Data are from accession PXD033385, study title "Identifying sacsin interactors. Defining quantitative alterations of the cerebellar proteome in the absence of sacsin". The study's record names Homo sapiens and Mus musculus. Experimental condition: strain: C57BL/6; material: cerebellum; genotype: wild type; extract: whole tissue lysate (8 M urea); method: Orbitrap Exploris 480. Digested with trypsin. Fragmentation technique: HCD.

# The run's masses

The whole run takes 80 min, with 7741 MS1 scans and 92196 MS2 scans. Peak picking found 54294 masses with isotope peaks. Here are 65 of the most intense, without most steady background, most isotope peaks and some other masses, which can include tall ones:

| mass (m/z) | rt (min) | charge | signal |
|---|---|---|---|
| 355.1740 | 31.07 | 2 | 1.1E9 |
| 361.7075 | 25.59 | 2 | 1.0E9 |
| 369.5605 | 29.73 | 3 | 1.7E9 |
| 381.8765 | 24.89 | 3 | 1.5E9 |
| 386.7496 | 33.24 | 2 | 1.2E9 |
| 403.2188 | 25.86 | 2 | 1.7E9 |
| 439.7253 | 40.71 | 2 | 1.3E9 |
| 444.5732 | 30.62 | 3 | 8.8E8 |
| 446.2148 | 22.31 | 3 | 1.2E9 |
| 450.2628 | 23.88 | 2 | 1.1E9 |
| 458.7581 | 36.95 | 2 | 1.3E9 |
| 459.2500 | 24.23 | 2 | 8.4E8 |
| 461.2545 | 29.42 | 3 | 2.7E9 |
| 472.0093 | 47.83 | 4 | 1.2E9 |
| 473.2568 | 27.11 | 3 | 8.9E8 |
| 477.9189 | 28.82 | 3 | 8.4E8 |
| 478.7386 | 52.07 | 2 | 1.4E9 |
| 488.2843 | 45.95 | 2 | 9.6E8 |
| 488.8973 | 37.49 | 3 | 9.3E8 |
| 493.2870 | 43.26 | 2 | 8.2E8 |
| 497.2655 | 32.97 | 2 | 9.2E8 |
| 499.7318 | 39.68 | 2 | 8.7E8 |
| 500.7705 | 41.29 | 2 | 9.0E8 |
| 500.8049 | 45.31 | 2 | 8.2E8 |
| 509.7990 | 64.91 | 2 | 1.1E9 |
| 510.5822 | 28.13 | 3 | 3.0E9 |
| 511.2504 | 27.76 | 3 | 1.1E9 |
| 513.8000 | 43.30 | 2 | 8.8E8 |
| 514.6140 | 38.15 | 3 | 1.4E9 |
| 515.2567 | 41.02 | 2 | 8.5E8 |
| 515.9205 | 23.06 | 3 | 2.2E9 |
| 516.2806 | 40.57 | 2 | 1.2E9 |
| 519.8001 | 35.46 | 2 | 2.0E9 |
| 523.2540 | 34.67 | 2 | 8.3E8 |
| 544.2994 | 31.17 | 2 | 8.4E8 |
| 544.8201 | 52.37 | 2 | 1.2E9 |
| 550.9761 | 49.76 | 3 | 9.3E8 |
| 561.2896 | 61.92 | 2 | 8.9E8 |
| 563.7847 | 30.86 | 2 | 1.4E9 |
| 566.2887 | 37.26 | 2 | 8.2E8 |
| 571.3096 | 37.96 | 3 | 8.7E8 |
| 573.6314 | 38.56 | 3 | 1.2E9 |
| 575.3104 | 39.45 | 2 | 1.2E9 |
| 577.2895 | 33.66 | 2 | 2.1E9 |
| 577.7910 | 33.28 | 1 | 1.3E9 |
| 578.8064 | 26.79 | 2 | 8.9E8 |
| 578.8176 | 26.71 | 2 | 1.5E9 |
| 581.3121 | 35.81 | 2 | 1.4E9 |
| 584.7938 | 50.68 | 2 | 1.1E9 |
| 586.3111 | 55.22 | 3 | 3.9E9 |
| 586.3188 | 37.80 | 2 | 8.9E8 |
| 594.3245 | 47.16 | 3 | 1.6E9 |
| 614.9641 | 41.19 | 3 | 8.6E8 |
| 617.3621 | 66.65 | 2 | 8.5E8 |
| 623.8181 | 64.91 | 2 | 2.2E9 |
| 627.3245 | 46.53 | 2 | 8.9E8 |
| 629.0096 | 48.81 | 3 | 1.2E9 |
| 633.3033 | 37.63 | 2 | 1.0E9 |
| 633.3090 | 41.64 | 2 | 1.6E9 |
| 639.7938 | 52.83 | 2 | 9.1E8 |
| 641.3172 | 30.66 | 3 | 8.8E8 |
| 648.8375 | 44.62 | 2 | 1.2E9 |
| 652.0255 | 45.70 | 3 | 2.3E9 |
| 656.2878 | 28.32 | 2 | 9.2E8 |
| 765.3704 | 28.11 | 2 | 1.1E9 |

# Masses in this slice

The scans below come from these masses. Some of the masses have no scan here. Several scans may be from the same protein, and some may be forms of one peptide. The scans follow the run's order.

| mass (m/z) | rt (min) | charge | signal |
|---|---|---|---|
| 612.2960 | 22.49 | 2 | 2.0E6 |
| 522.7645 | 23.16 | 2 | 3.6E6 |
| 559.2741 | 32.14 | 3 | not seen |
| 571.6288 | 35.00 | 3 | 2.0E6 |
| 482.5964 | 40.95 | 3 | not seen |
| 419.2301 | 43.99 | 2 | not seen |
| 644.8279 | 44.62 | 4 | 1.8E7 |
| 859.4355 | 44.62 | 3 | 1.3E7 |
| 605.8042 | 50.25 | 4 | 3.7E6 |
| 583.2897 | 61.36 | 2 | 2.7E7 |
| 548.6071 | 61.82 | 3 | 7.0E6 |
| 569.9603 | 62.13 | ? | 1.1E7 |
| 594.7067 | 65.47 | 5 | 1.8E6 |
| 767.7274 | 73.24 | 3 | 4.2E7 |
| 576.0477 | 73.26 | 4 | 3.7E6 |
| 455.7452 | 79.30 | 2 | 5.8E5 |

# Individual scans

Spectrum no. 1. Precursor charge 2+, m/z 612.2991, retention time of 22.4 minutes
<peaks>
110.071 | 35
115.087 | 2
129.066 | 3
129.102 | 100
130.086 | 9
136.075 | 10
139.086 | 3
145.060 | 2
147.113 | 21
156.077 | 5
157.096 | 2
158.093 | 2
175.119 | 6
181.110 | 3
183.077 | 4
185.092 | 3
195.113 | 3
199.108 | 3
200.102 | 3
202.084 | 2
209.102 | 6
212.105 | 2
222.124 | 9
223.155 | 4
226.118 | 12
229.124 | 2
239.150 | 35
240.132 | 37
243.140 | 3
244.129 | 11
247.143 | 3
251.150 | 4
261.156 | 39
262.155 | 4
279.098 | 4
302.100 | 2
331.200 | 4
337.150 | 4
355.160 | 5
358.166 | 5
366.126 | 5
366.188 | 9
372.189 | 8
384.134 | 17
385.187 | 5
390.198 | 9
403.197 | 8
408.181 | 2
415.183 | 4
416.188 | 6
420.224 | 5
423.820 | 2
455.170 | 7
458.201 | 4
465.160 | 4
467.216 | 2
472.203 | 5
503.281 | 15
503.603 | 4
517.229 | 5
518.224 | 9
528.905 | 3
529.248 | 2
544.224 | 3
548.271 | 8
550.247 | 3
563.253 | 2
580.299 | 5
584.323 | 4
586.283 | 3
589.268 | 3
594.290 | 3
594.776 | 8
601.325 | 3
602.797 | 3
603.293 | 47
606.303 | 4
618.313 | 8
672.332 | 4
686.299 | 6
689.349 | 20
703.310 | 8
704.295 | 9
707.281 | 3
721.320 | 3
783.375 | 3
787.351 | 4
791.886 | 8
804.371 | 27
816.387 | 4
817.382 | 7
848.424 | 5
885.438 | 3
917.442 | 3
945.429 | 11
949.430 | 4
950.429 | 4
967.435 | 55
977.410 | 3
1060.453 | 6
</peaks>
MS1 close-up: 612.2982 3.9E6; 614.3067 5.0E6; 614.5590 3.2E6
Best candidate: QKYDADLENK 99%
Source protein: Transgelin-3 (Tagln3, Q9R1Q8)
Ion assignments: 147.113 (y1); 261.156 (y2); 390.198 (y3); 503.281 (y4); 618.313 (y5); 689.349 (y6); 804.371 (y7); 967.435 (y8); 548.271 (y9^2); 420.224 (b3); 721.320 (b6); 129.102 (y1-H2O); 130.086 (y1-NH3); 244.129 (y2-NH3); 372.189 (y3-H2O); 787.351 (y7-NH3); 949.430 (y8-H2O); 239.150 (b2-H2O); 240.132 (b2-NH3); 403.197 (b3-NH3); 518.224 (b4-NH3); 589.268 (b5-NH3); 703.310 (b6-H2O); 704.295 (b6-NH3); 816.387 (b7-H2O); 817.382 (b7-NH3); 945.429 (b8-H2O); 1060.453 (b9-NH3); 603.293 (p-H2O^2); 279.098 (internal YD); 302.100 (internal DAD); 415.183 (internal DADL); 465.160 (internal YDAD); 472.203 (internal DLEN); 136.075 (imm(Y)); 950.429 (y8-H2O+i)

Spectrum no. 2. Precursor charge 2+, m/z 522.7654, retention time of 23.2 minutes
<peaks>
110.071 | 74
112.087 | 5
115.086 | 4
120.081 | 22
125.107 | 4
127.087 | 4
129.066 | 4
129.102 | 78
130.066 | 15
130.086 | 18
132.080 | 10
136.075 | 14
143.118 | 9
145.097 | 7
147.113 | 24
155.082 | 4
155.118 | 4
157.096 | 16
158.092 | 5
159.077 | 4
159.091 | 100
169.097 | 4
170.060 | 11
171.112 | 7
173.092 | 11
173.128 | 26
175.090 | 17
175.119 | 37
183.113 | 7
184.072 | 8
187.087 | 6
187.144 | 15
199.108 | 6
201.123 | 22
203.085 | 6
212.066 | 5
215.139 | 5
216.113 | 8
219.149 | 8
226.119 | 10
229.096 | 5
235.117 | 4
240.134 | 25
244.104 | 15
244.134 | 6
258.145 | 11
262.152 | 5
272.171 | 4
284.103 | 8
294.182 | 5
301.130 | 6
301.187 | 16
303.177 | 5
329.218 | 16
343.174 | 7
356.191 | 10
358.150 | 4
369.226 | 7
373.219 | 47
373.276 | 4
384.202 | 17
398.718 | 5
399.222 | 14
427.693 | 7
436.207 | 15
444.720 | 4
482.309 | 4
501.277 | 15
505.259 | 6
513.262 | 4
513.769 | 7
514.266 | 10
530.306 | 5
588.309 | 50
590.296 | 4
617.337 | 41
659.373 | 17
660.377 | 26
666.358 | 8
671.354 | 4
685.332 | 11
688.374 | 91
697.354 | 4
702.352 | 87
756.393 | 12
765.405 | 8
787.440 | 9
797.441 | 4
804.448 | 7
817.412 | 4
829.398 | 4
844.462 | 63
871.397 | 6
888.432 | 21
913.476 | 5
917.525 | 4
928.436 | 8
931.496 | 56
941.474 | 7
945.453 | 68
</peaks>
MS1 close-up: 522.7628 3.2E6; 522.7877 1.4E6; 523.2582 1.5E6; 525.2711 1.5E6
Best candidate: VGWNSQPTR 99%
Source protein: Isobutyryl-CoA dehydrogenase, mitochondrial (Acad8, Q9D7B6)
Ion assignments: 175.119 (y1); 373.219 (y3); 501.277 (y4); 588.309 (y5); 702.352 (y6); 888.432 (y7); 444.720 (y7^2); 945.453 (y8); 157.096 (b2); 343.174 (b3); 158.092 (y1-NH3); 356.191 (y3-NH3); 685.332 (y6-NH3); 871.397 (y7-NH3); 436.207 (y7-NH3^2); 129.102 (a2); 358.150 (internal GWN); 112.087 (imm(R-NH3)); 159.091 (imm(W))

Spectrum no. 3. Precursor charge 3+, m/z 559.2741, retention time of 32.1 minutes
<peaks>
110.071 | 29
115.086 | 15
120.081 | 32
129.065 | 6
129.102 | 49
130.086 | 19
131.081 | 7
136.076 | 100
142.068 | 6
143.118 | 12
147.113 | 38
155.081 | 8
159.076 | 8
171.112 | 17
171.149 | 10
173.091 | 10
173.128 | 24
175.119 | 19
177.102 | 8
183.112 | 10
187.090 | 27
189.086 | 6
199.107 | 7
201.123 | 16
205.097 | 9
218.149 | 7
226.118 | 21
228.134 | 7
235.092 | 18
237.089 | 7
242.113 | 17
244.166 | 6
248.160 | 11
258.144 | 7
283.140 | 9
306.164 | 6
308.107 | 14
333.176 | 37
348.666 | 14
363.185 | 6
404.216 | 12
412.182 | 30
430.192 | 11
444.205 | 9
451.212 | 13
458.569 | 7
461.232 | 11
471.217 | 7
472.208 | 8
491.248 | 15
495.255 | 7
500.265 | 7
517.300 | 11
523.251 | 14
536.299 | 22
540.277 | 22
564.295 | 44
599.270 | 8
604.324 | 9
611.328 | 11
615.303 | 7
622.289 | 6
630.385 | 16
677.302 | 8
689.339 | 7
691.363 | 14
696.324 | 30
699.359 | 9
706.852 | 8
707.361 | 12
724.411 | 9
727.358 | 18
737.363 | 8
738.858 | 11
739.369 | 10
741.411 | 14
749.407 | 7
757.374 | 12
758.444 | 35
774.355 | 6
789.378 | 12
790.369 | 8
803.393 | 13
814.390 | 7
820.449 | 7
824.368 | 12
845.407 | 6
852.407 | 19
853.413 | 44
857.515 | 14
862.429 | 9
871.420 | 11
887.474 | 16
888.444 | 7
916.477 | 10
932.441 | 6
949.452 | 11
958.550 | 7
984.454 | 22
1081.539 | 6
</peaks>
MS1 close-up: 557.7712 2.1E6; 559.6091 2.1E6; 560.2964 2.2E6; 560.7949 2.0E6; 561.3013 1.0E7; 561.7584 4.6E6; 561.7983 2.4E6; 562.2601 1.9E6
Best candidate: RMYIYSGNSLQDTK 99%
Source protein: Phagosome assembly factor 1 (Phaf1, Q922R1)
Ion assignments: 147.113 (y1); 248.160 (y2); 363.185 (y3); 491.248 (y4); 604.324 (y5); 691.363 (y6); 862.429 (y8); 949.452 (y9); 451.212 (b3); 564.295 (b4); 727.358 (b5); 814.390 (b6); 871.420 (b7); 129.102 (y1-H2O); 130.086 (y1-NH3); 173.091 (y3-H2O^2); 845.407 (y8-NH3); 932.441 (y9-NH3); 853.413 (b7-H2O); 536.299 (a4); 699.359 (a5); 444.205 (internal SLQD); 136.076 (imm(Y))

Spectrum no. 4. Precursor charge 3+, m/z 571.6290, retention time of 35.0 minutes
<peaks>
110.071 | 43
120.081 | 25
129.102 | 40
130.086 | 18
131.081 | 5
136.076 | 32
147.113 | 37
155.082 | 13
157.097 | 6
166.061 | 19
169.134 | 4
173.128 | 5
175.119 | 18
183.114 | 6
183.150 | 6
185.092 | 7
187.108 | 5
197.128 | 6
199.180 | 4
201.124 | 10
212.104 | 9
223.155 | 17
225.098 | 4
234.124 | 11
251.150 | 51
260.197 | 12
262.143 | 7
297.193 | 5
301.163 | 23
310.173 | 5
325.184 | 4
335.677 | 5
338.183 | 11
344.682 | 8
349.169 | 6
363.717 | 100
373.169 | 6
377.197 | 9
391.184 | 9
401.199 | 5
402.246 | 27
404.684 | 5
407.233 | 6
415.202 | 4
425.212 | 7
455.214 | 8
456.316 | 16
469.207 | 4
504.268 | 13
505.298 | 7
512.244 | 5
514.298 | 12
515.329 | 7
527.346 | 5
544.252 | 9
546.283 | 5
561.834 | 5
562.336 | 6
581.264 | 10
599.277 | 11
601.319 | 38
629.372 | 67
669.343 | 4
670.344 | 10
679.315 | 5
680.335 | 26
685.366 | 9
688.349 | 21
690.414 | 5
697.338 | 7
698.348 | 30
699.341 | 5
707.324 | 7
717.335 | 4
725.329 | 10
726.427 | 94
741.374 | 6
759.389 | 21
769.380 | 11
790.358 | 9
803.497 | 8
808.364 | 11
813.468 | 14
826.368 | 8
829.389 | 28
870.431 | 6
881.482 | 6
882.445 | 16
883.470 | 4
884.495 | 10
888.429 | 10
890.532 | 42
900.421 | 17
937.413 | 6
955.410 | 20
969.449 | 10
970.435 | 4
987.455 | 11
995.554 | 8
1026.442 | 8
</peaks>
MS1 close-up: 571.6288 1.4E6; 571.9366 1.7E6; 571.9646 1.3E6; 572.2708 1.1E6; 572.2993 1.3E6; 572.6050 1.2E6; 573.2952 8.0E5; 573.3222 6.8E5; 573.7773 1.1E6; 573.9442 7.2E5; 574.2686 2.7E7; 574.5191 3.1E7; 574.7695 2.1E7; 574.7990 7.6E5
Best candidate: SSLHSSVMASPGGLGAVR 99%
Source protein: Anillin (Anln, Q8K298)
Ion assignments: 175.119 (y1); 402.246 (y4); 515.329 (y5); 629.372 (y7); 726.427 (y8); 363.717 (y8^2); 813.468 (y9); 407.233 (y9^2); 884.495 (y10); 601.319 (y13^2); 425.212 (b4); 512.244 (b5); 599.277 (b6); 698.348 (b7); 829.389 (b8); 415.202 (b8^2); 900.421 (b9); 987.455 (b10); 581.264 (b6-H2O); 680.335 (b7-H2O); 969.449 (b10-H2O); 155.082 (internal PG); 157.097 (internal SP-CO); 173.128 (internal SL-CO); 183.114 (internal SL-H2O); 185.092 (internal SP); 187.108 (internal SV); 201.124 (internal SL); 212.104 (internal PGG); 223.155 (internal LH-CO); 225.098 (internal HS); 251.150 (internal LH); 325.184 (internal PGGL); 338.183 (internal SLH); 110.071 (imm(H))
Likely interfering peptide: EFREYTEASPLEDK, charge 3, m/z 571.94; its peaks: 147.113 (y1); 391.184 (y3); 504.268 (y4); 688.349 (y6); 725.329 (b5); 759.389 (y7); 826.368 (b6); 888.429 (y8); 955.410 (b7)

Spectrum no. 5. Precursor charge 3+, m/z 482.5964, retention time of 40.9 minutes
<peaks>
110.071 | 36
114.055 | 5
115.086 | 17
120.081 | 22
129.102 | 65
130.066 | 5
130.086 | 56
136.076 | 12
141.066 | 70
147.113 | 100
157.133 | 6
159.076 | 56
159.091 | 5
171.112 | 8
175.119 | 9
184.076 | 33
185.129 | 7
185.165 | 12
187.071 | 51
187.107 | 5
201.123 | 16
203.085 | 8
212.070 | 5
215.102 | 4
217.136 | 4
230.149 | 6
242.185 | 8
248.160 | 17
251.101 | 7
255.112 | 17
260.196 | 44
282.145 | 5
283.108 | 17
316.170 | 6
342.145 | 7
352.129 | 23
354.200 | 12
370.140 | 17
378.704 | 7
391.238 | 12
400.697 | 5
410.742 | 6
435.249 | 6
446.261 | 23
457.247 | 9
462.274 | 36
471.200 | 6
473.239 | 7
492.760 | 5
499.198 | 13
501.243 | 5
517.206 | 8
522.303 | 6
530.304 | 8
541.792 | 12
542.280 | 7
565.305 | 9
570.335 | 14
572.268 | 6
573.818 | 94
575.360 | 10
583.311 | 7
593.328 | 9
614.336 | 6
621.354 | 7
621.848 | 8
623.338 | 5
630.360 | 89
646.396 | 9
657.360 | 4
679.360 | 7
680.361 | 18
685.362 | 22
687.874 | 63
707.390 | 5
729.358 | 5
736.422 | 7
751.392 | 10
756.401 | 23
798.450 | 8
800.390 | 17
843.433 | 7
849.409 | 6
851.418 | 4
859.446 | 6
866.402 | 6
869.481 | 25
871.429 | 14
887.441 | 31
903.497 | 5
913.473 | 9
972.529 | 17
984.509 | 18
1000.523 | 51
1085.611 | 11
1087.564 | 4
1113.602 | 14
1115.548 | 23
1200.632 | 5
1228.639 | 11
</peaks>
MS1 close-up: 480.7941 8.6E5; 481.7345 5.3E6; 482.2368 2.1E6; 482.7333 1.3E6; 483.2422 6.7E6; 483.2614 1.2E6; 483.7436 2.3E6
Best candidate: ADISREQAIAMLK 99%
Source protein: Tensin-3 (Tns3, Q5SSZ5)
Ion assignments: 147.113 (y1); 260.196 (y2); 391.238 (y3); 462.274 (y4); 575.360 (y5); 646.396 (y6); 903.497 (y8); 530.304 (y9^2); 573.818 (y10^2); 630.360 (y11^2); 687.874 (y12^2); 187.071 (b2); 800.390 (b7); 400.697 (b7^2); 871.429 (b8); 984.509 (b9); 492.760 (b9^2); 129.102 (y1-H2O); 130.086 (y1-NH3); 242.185 (y2-H2O); 565.305 (y10-NH3^2); 621.354 (y11-H2O^2); 621.848 (y11-NH3^2); 679.360 (y12-NH3^2); 282.145 (b3-H2O); 159.076 (a2); 843.433 (a8); 157.133 (internal AI-CO); 185.129 (internal AI); 201.123 (internal IS); 203.085 (internal AM); 316.170 (internal IAM); 501.243 (internal SREQ)

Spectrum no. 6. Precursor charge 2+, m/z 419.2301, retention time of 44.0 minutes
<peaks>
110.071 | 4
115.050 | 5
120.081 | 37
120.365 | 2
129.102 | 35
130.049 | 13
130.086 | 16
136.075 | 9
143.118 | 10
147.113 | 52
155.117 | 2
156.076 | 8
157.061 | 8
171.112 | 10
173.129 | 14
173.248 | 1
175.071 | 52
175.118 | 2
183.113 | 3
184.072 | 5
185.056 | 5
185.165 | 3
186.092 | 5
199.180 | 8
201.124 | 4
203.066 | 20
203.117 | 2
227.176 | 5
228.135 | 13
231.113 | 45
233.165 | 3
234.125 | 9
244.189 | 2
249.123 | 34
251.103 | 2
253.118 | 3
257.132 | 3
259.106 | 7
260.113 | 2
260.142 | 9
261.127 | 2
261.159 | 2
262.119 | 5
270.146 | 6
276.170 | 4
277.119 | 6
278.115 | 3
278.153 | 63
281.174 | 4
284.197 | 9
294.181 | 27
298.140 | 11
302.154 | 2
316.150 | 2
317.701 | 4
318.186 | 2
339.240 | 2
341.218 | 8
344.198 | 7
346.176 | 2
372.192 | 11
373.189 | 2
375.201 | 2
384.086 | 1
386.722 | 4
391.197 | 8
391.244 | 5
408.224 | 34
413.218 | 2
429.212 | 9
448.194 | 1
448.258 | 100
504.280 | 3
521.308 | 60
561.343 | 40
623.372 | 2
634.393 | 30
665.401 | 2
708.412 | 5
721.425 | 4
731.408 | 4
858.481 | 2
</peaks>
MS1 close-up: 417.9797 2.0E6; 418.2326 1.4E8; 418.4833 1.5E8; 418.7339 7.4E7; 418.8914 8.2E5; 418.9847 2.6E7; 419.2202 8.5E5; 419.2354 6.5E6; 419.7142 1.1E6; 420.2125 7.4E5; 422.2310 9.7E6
Best candidate: EFIGIMK 99%
Source protein: Calcium uptake protein 3, mitochondrial (Micu3, Q9CTY5)
Ion assignments: 147.113 (y1); 278.153 (y2); 448.258 (y4); 561.343 (y5); 281.174 (y5^2); 708.412 (y6); 277.119 (b2); 129.102 (y1-H2O); 130.086 (y1-NH3); 260.142 (y2-H2O); 261.127 (y2-NH3); 259.106 (b2-H2O); 372.192 (b3-H2O); 429.212 (b4-H2O); 249.123 (a2); 143.118 (internal IG-CO); 171.112 (internal IG); 233.165 (internal FI-CO); 261.159 (internal FI); 284.197 (internal IGI); 302.154 (internal GIM); 120.081 (imm(F))

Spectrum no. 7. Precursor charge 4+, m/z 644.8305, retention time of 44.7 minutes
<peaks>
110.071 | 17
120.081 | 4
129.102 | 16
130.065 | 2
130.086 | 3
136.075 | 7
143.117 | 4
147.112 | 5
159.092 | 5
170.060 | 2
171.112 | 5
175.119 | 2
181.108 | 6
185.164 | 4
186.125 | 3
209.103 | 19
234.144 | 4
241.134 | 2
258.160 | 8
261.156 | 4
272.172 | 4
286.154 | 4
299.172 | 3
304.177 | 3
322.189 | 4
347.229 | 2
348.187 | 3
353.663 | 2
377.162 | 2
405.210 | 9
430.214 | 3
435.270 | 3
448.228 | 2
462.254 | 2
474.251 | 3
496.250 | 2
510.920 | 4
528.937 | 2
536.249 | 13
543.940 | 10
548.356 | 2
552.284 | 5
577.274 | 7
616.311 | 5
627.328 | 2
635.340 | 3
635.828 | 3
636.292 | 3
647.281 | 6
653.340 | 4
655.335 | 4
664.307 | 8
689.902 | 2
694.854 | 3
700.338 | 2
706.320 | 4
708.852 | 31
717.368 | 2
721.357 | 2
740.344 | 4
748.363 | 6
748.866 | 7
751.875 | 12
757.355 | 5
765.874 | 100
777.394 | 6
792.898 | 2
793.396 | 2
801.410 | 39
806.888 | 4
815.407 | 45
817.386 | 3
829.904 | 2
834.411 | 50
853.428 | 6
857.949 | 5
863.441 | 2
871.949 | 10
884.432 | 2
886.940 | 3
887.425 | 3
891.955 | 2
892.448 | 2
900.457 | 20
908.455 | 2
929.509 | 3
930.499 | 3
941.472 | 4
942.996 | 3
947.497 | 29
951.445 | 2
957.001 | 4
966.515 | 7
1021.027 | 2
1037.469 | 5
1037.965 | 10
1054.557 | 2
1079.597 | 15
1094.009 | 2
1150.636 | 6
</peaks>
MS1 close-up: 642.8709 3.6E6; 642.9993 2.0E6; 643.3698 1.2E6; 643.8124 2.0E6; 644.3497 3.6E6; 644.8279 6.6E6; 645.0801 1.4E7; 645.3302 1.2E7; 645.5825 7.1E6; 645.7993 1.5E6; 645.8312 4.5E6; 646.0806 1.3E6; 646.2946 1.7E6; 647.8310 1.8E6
Best candidate: RGFSEEQLRQGQNVIGLQMGSNK 99%
Source protein: Transgelin-3 (Tagln3, Q9R1Q8)
Ion assignments: 147.112 (y1); 261.156 (y2); 348.187 (y3); 405.210 (y4); 536.249 (y5); 664.307 (y6); 777.394 (y7); 834.411 (y8); 947.497 (y9); 474.251 (y9^2); 448.228 (b4); 577.274 (b5); 706.320 (b6); 353.663 (b6^2); 552.284 (b9^2); 616.311 (b10^2); 430.214 (b11^3); 708.852 (b12^2); 765.874 (b13^2); 510.920 (b13^3); 815.407 (b14^2); 543.940 (b14^3); 871.949 (b15^2); 900.457 (b16^2); 957.001 (b17^2); 1021.027 (b18^2); 129.102 (y1-H2O); 130.086 (y1-NH3); 647.281 (y6-NH3); 817.386 (y8-NH3); 700.338 (b12-NH3^2); 757.355 (b13-NH3^2); 806.888 (b14-NH3^2); 863.441 (b15-NH3^2); 143.117 (internal IG-CO); 171.112 (internal IG); 299.172 (internal GLQ); 120.081 (imm(F))
Likely interfering peptide: HALIIYDDLSK, charge 2, m/z 644.35; its peaks: 209.103 (b2); 234.144 (y2); 322.189 (b3); 347.229 (y3); 435.270 (b4); 462.254 (y4); 548.356 (b5); 740.344 (y6); 853.428 (y7); 941.472 (b8); 966.515 (y8); 1054.557 (b9); 1079.597 (y9); 1150.636 (y10)

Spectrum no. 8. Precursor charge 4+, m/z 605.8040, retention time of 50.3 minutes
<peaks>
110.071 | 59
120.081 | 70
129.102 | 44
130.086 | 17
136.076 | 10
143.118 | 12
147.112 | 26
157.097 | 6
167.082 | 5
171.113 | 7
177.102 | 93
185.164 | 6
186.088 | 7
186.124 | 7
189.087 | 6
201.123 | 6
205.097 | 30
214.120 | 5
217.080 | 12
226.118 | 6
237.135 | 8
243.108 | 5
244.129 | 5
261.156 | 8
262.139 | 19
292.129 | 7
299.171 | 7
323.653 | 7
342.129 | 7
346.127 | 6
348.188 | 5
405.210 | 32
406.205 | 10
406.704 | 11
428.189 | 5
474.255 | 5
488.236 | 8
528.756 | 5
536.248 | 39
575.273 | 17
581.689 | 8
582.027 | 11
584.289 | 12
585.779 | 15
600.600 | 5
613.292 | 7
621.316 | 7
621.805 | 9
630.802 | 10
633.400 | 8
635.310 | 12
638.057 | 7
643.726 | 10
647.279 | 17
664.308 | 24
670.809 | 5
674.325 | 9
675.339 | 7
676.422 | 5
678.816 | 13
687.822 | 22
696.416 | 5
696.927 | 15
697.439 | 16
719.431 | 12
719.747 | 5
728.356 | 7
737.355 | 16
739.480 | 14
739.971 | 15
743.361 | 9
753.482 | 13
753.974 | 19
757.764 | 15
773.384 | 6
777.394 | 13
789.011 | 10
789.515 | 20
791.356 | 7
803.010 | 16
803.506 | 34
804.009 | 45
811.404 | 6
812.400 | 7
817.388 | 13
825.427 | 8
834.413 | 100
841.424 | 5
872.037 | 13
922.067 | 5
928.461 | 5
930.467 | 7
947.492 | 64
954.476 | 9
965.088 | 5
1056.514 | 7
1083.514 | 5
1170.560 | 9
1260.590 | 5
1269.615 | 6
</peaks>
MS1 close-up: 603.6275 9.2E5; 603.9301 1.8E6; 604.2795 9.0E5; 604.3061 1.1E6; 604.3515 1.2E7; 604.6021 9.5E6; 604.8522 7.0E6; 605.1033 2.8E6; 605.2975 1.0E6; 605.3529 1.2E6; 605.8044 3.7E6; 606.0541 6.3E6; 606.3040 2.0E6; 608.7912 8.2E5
Against scan 7, this peptide measures about 156.11 Da lighter. Recurring here: that scan's y3, y4, y5, y6, y7, y8, y9 and y9^2. Moved by the same mass, divided by the ion's charge: that scan's b4 to 292.129 (b3 here), b12^2 to 630.802 (b11^2 here), b13^2 to 687.822 (b12^2 here), b14^2 to 737.355 (b13^2 here).
Best candidate: GFSEEQLRQGQNVIGLQMGSNK 99%
Source protein: Transgelin-3 (Tagln3, Q9R1Q8)
Ion assignments: 147.112 (y1); 261.156 (y2); 348.188 (y3); 405.210 (y4); 536.248 (y5); 664.308 (y6); 777.394 (y7); 834.413 (y8); 947.492 (y9); 474.255 (y9^2); 205.097 (b2); 292.129 (b3); 791.356 (b7); 1260.590 (b11); 630.802 (b11^2); 687.822 (b12^2); 737.355 (b13^2); 129.102 (y1-H2O); 130.086 (y1-NH3); 244.129 (y2-NH3); 647.279 (y6-NH3); 323.653 (y6-H2O^2); 817.388 (y8-NH3); 930.467 (y9-NH3); 1056.514 (y19-NH3^2); 621.805 (b11-H2O^2); 678.816 (b12-H2O^2); 728.356 (b13-H2O^2); 177.102 (a2); 143.118 (internal IG-CO); 171.113 (internal IG); 186.088 (internal QG); 186.124 (internal NV-CO); 189.087 (internal SE-CO); 214.120 (internal NV); 217.080 (internal SE); 243.108 (internal QN); 299.171 (internal GLQ); 346.127 (internal SEE); 428.189 (internal QGQN); 120.081 (imm(F))

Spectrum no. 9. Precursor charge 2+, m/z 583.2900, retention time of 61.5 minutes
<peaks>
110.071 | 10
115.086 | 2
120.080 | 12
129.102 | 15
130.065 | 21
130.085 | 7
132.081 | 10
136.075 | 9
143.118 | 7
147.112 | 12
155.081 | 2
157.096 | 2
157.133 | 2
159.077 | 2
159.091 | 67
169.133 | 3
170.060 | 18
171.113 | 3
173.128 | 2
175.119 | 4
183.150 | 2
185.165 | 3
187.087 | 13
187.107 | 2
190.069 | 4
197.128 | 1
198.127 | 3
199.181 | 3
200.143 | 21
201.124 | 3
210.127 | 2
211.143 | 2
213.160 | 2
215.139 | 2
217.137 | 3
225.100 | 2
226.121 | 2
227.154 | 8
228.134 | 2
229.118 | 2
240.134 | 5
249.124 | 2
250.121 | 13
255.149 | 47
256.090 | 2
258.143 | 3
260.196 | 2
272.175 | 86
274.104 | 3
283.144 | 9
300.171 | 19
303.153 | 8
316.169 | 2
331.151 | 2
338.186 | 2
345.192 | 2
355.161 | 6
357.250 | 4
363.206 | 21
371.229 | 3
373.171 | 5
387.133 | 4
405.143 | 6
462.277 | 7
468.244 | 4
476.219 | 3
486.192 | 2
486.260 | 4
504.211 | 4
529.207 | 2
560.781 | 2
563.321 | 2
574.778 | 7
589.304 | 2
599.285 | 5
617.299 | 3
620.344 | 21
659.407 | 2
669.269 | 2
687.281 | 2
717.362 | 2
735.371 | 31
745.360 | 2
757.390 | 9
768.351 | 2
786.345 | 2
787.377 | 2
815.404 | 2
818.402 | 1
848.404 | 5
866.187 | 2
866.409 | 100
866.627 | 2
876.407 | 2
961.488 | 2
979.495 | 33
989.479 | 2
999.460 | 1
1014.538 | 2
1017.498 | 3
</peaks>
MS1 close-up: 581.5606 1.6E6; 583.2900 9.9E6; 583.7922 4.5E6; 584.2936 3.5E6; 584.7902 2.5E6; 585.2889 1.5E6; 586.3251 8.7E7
Best candidate: WLMDGTVLCK 99%
Source protein: Transgelin-3 (Tagln3, Q9R1Q8)
Ion assignments: 147.112 (y1); 250.121 (y2); 363.206 (y3); 462.277 (y4); 563.321 (y5); 620.344 (y6); 735.371 (y7); 866.409 (y8); 979.495 (y9); 300.171 (b2); 129.102 (y1-H2O); 130.085 (y1-NH3); 717.362 (y7-H2O); 848.404 (y8-H2O); 961.488 (y9-H2O); 272.175 (a2); 574.778 (p-NH3^2); 159.077 (internal GT); 173.128 (internal TV-CO); 185.165 (internal VL-CO); 201.124 (internal TV); 213.160 (internal VL); 240.134 (internal GTV-H2O); 256.090 (internal DGT-H2O); 258.143 (internal GTV); 274.104 (internal DGT); 316.169 (internal VLC); 371.229 (internal GTVL); 373.171 (internal DGTV); 405.143 (internal MDGT); 159.091 (imm(W))

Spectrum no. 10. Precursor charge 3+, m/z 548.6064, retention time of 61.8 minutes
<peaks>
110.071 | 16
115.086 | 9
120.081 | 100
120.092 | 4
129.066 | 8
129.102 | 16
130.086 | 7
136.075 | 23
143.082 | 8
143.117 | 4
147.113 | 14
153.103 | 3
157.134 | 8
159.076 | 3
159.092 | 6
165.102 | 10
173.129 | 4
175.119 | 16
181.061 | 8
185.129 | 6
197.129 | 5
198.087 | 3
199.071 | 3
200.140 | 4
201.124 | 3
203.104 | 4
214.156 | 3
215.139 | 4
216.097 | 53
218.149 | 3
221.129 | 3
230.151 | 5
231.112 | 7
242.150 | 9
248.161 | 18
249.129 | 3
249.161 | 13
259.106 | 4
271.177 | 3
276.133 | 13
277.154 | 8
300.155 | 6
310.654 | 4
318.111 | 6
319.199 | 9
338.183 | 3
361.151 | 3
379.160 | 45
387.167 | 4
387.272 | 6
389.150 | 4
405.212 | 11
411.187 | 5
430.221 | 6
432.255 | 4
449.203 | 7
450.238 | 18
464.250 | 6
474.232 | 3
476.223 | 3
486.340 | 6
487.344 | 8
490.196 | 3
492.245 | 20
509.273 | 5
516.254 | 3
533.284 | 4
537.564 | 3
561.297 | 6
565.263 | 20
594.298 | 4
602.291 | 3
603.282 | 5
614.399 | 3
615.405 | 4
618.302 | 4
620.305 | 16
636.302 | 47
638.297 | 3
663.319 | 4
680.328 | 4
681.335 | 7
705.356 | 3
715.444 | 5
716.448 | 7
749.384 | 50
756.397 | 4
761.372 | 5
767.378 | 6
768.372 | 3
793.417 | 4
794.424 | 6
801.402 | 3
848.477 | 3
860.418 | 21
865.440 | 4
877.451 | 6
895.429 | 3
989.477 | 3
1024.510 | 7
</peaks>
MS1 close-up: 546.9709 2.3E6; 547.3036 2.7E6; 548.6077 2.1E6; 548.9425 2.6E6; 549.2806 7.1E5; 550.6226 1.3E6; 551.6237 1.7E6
Best candidate: SQYLQFQLADMATK 99%
Source protein: Isobutyryl-CoA dehydrogenase, mitochondrial (Acad8, Q9D7B6)
Ion assignments: 147.113 (y1); 248.161 (y2); 319.199 (y3); 450.238 (y4); 565.263 (y5); 636.302 (y6); 749.384 (y7); 877.451 (y8); 1024.510 (y9); 216.097 (b2); 379.160 (b3); 492.245 (b4); 620.305 (b5); 767.378 (b6); 895.429 (b7); 129.102 (y1-H2O); 130.086 (y1-NH3); 230.151 (y2-H2O); 860.418 (y8-NH3); 430.221 (y8-H2O^2); 198.087 (b2-H2O); 199.071 (b2-NH3); 361.151 (b3-H2O); 474.232 (b4-H2O); 602.291 (b5-H2O); 603.282 (b5-NH3); 464.250 (a4); 157.134 (internal LA-CO); 185.129 (internal LA); 214.156 (internal LQ-CO); 242.150 (internal LQ); 249.161 (internal YL-CO); 276.133 (internal QF); 277.154 (internal YL); 300.155 (internal LAD); 318.111 (internal ADM); 389.150 (internal ADMA); 405.212 (internal QYL); 120.081 (imm(F)); 136.075 (imm(Y))

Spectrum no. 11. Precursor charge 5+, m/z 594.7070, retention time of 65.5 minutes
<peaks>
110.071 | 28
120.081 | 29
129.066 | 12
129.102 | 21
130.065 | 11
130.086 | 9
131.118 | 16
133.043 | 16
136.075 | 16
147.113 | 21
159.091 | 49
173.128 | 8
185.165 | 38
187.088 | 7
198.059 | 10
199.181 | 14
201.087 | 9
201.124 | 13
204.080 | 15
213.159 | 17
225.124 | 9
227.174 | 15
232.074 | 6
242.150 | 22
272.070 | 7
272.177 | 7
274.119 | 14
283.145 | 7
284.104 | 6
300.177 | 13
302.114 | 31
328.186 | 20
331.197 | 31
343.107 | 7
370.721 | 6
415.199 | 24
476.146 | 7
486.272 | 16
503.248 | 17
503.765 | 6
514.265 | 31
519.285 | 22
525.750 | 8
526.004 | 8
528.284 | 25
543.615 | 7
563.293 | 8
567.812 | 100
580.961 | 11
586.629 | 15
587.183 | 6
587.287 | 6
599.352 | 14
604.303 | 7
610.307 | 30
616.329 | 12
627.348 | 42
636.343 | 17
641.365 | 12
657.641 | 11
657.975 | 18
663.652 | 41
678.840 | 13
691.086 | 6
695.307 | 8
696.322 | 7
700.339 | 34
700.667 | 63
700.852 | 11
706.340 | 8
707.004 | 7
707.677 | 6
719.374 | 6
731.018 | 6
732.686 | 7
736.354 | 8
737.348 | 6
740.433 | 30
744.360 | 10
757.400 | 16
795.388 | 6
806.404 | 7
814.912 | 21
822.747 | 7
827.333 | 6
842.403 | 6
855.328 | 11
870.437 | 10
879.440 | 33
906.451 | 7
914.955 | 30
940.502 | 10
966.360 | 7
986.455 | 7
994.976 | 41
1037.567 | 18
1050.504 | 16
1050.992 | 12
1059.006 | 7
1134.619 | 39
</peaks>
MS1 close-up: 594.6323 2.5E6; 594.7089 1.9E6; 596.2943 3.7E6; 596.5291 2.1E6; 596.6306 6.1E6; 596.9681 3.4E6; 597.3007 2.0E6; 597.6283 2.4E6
Best candidate: LVDWIILQC(cam)AEDIEHPPPGRAHFQK 99%
Source protein: Transgelin-3 (Tagln3, Q9R1Q8)
Ion assignments: 147.113 (y1); 940.502 (y8); 1037.567 (y9); 519.285 (y9^2); 1134.619 (y10); 567.812 (y10^2); 636.343 (y11^2); 700.852 (y12^2); 757.400 (y13^2); 814.912 (y14^2); 543.615 (y14^3); 879.440 (y15^2); 586.629 (y15^3); 914.955 (y16^2); 610.307 (y16^3); 994.976 (y17^2); 663.652 (y17^3); 1059.006 (y18^2); 706.340 (y18^3); 213.159 (b2); 328.186 (b3); 514.265 (b4); 627.348 (b5); 740.433 (b6); 129.102 (y1-H2O); 130.086 (y1-NH3); 806.404 (y14-NH3^2); 870.437 (y15-H2O^2); 906.451 (y16-NH3^2); 986.455 (y17-NH3^2); 1050.504 (y18-NH3^2); 185.165 (a2); 486.272 (a4); 599.352 (a5); 199.181 (internal II-CO); 201.087 (internal AE); 204.080 (internal C(cam)A-CO); 227.174 (internal II); 232.074 (internal C(cam)A); 242.150 (internal LQ); 274.119 (internal DW-CO); 302.114 (internal DW); 415.199 (internal DWI); 476.146 (internal C(cam)AED); 528.284 (internal DWII); 616.329 (internal PPGRAH); 110.071 (imm(H)); 120.081 (imm(F)); 133.043 (imm(C(cam))); 159.091 (imm(W))

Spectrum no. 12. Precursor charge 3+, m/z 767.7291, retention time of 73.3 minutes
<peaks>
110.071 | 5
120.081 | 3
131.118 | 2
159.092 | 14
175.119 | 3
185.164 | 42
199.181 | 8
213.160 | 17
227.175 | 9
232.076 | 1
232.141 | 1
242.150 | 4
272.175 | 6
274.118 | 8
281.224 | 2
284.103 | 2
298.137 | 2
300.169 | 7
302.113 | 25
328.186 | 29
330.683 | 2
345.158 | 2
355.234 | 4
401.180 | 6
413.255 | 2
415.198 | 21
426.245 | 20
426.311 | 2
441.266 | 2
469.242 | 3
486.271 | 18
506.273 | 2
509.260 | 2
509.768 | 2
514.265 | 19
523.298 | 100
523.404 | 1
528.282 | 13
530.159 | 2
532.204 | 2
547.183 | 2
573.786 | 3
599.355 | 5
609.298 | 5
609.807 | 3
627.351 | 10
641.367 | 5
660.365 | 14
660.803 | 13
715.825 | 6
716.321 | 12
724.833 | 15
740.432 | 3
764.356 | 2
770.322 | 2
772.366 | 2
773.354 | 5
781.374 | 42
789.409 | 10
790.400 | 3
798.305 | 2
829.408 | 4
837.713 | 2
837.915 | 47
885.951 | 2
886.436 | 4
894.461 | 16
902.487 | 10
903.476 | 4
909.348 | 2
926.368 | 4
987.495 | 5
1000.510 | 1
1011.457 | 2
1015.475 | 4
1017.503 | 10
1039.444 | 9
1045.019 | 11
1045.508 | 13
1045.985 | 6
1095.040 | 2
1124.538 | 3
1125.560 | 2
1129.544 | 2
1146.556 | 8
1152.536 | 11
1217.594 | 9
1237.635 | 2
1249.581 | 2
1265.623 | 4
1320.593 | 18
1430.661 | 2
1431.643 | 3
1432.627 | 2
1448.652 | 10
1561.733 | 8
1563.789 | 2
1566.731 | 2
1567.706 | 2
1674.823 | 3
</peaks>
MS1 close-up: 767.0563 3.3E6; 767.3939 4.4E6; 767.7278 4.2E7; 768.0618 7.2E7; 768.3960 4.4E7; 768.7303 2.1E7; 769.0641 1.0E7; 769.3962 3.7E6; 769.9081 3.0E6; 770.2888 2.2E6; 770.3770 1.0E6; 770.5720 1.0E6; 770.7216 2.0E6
Against scan 11, the neutral mass is about 668.33 Da lighter. Recurring here: that scan's b2, b3, b4, b5 and b6. Shifted by that mass, divided by the ion's charge: scan 11's y17^2 to 660.803 (y12^2 here), y18^2 to 724.833 (y13^2 here).
Best candidate: LVDWIILQCAEDIEHPPPGR 99%
Source protein: Transgelin-3 (Tagln3, Q9R1Q8)
Ion assignments: 175.119 (y1); 232.141 (y2); 426.245 (y4); 523.298 (y5); 660.365 (y6); 330.683 (y6^2); 789.409 (y7); 902.487 (y8); 1017.503 (y9); 509.260 (y9^2); 1146.556 (y10); 573.786 (y10^2); 1217.594 (y11); 609.298 (y11^2); 1320.593 (y12); 660.803 (y12^2); 1448.652 (y13); 724.833 (y13^2); 1561.733 (y14); 781.374 (y14^2); 1674.823 (y15); 837.915 (y15^2); 894.461 (y16^2); 987.495 (y17^2); 1045.019 (y18^2); 213.160 (b2); 328.186 (b3); 514.265 (b4); 627.351 (b5); 740.432 (b6); 506.273 (y5-NH3); 772.366 (y7-NH3); 1430.661 (y13-H2O); 1431.643 (y13-NH3); 715.825 (y13-H2O^2); 716.321 (y13-NH3^2); 829.408 (y15-NH3^2); 885.951 (y16-NH3^2); 185.164 (a2); 486.271 (a4); 599.355 (a5); 199.181 (internal II-CO); 227.175 (internal II); 232.076 (internal QC); 242.150 (internal LQ); 272.175 (internal WI-CO); 274.118 (internal DW-CO); 300.169 (internal WI); 302.113 (internal DW); 345.158 (internal LQC); 355.234 (internal ILQ); 401.180 (internal VDW); 413.255 (internal WII); 415.198 (internal DWI); 528.282 (internal DWII); 110.071 (imm(H)); 159.092 (imm(W))

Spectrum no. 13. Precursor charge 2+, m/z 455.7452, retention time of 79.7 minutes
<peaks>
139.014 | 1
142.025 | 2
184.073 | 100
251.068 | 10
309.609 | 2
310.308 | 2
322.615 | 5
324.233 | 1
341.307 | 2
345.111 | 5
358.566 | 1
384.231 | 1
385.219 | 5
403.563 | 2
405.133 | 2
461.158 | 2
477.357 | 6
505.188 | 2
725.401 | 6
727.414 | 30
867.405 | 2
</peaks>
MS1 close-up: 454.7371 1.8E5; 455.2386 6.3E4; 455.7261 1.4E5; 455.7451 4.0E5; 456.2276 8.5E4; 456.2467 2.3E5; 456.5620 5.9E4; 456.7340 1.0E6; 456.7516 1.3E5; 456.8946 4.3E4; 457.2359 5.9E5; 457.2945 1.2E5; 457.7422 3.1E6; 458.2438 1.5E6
Best candidate: NAKAQNHK 70%
Source protein: Odam protein (Gm7337, Q3V0F6), if the peptide is right
Ion assignments: 725.401 (y6); 385.219 (b4)

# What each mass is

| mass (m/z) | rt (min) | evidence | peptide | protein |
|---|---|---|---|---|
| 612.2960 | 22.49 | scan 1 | QKYDADLENK | Tagln3 |
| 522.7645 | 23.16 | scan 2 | VGWNSQPTR | Acad8 |
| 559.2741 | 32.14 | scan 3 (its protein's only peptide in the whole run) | RMYIYSGNSLQDTK | Phaf1 (rests on one peptide) |
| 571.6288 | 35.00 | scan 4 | SSLHSSVMASPGGLGAVR | Anln |
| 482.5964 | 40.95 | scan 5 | ADISREQAIAMLK | Tns3 |
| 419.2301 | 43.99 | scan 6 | EFIGIMK | Micu3 |
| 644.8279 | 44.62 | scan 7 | RGFSEEQLRQGQNVIGLQMGSNK | Tagln3 |
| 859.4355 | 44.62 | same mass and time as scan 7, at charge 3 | RGFSEEQLRQGQNVIGLQMGSNK | Tagln3 |
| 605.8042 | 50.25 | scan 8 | GFSEEQLRQGQNVIGLQMGSNK | Tagln3 |
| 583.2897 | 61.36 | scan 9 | WLMDGTVLCK | Tagln3 |
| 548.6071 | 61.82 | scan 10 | SQYLQFQLADMATK | Acad8 |
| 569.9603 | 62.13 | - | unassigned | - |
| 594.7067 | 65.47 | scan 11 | LVDWIILQC(cam)AEDIEHPPPGRAHFQK | Tagln3 |
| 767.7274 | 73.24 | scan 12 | LVDWIILQCAEDIEHPPPGR | Tagln3 |
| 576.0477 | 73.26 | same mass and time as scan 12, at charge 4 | LVDWIILQCAEDIEHPPPGR | Tagln3 |
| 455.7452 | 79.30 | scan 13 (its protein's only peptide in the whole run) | NAKAQNHK (uncertain) | Odam protein (Q3V0F6), if the peptide is right (rests on one peptide) |

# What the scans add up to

- Scans 1, 7, 8, 9, 11 and 12: 6 peptides of Transgelin-3 (Tagln3, Q9R1Q8). These scans cover residues 20-64 and 160-182 of its 199 residues.
- Scans 2 and 10: 2 peptides of Isobutyryl-CoA dehydrogenase, mitochondrial (Acad8, Q9D7B6). These scans cover residues 234-242 and 310-323 of its 413 residues.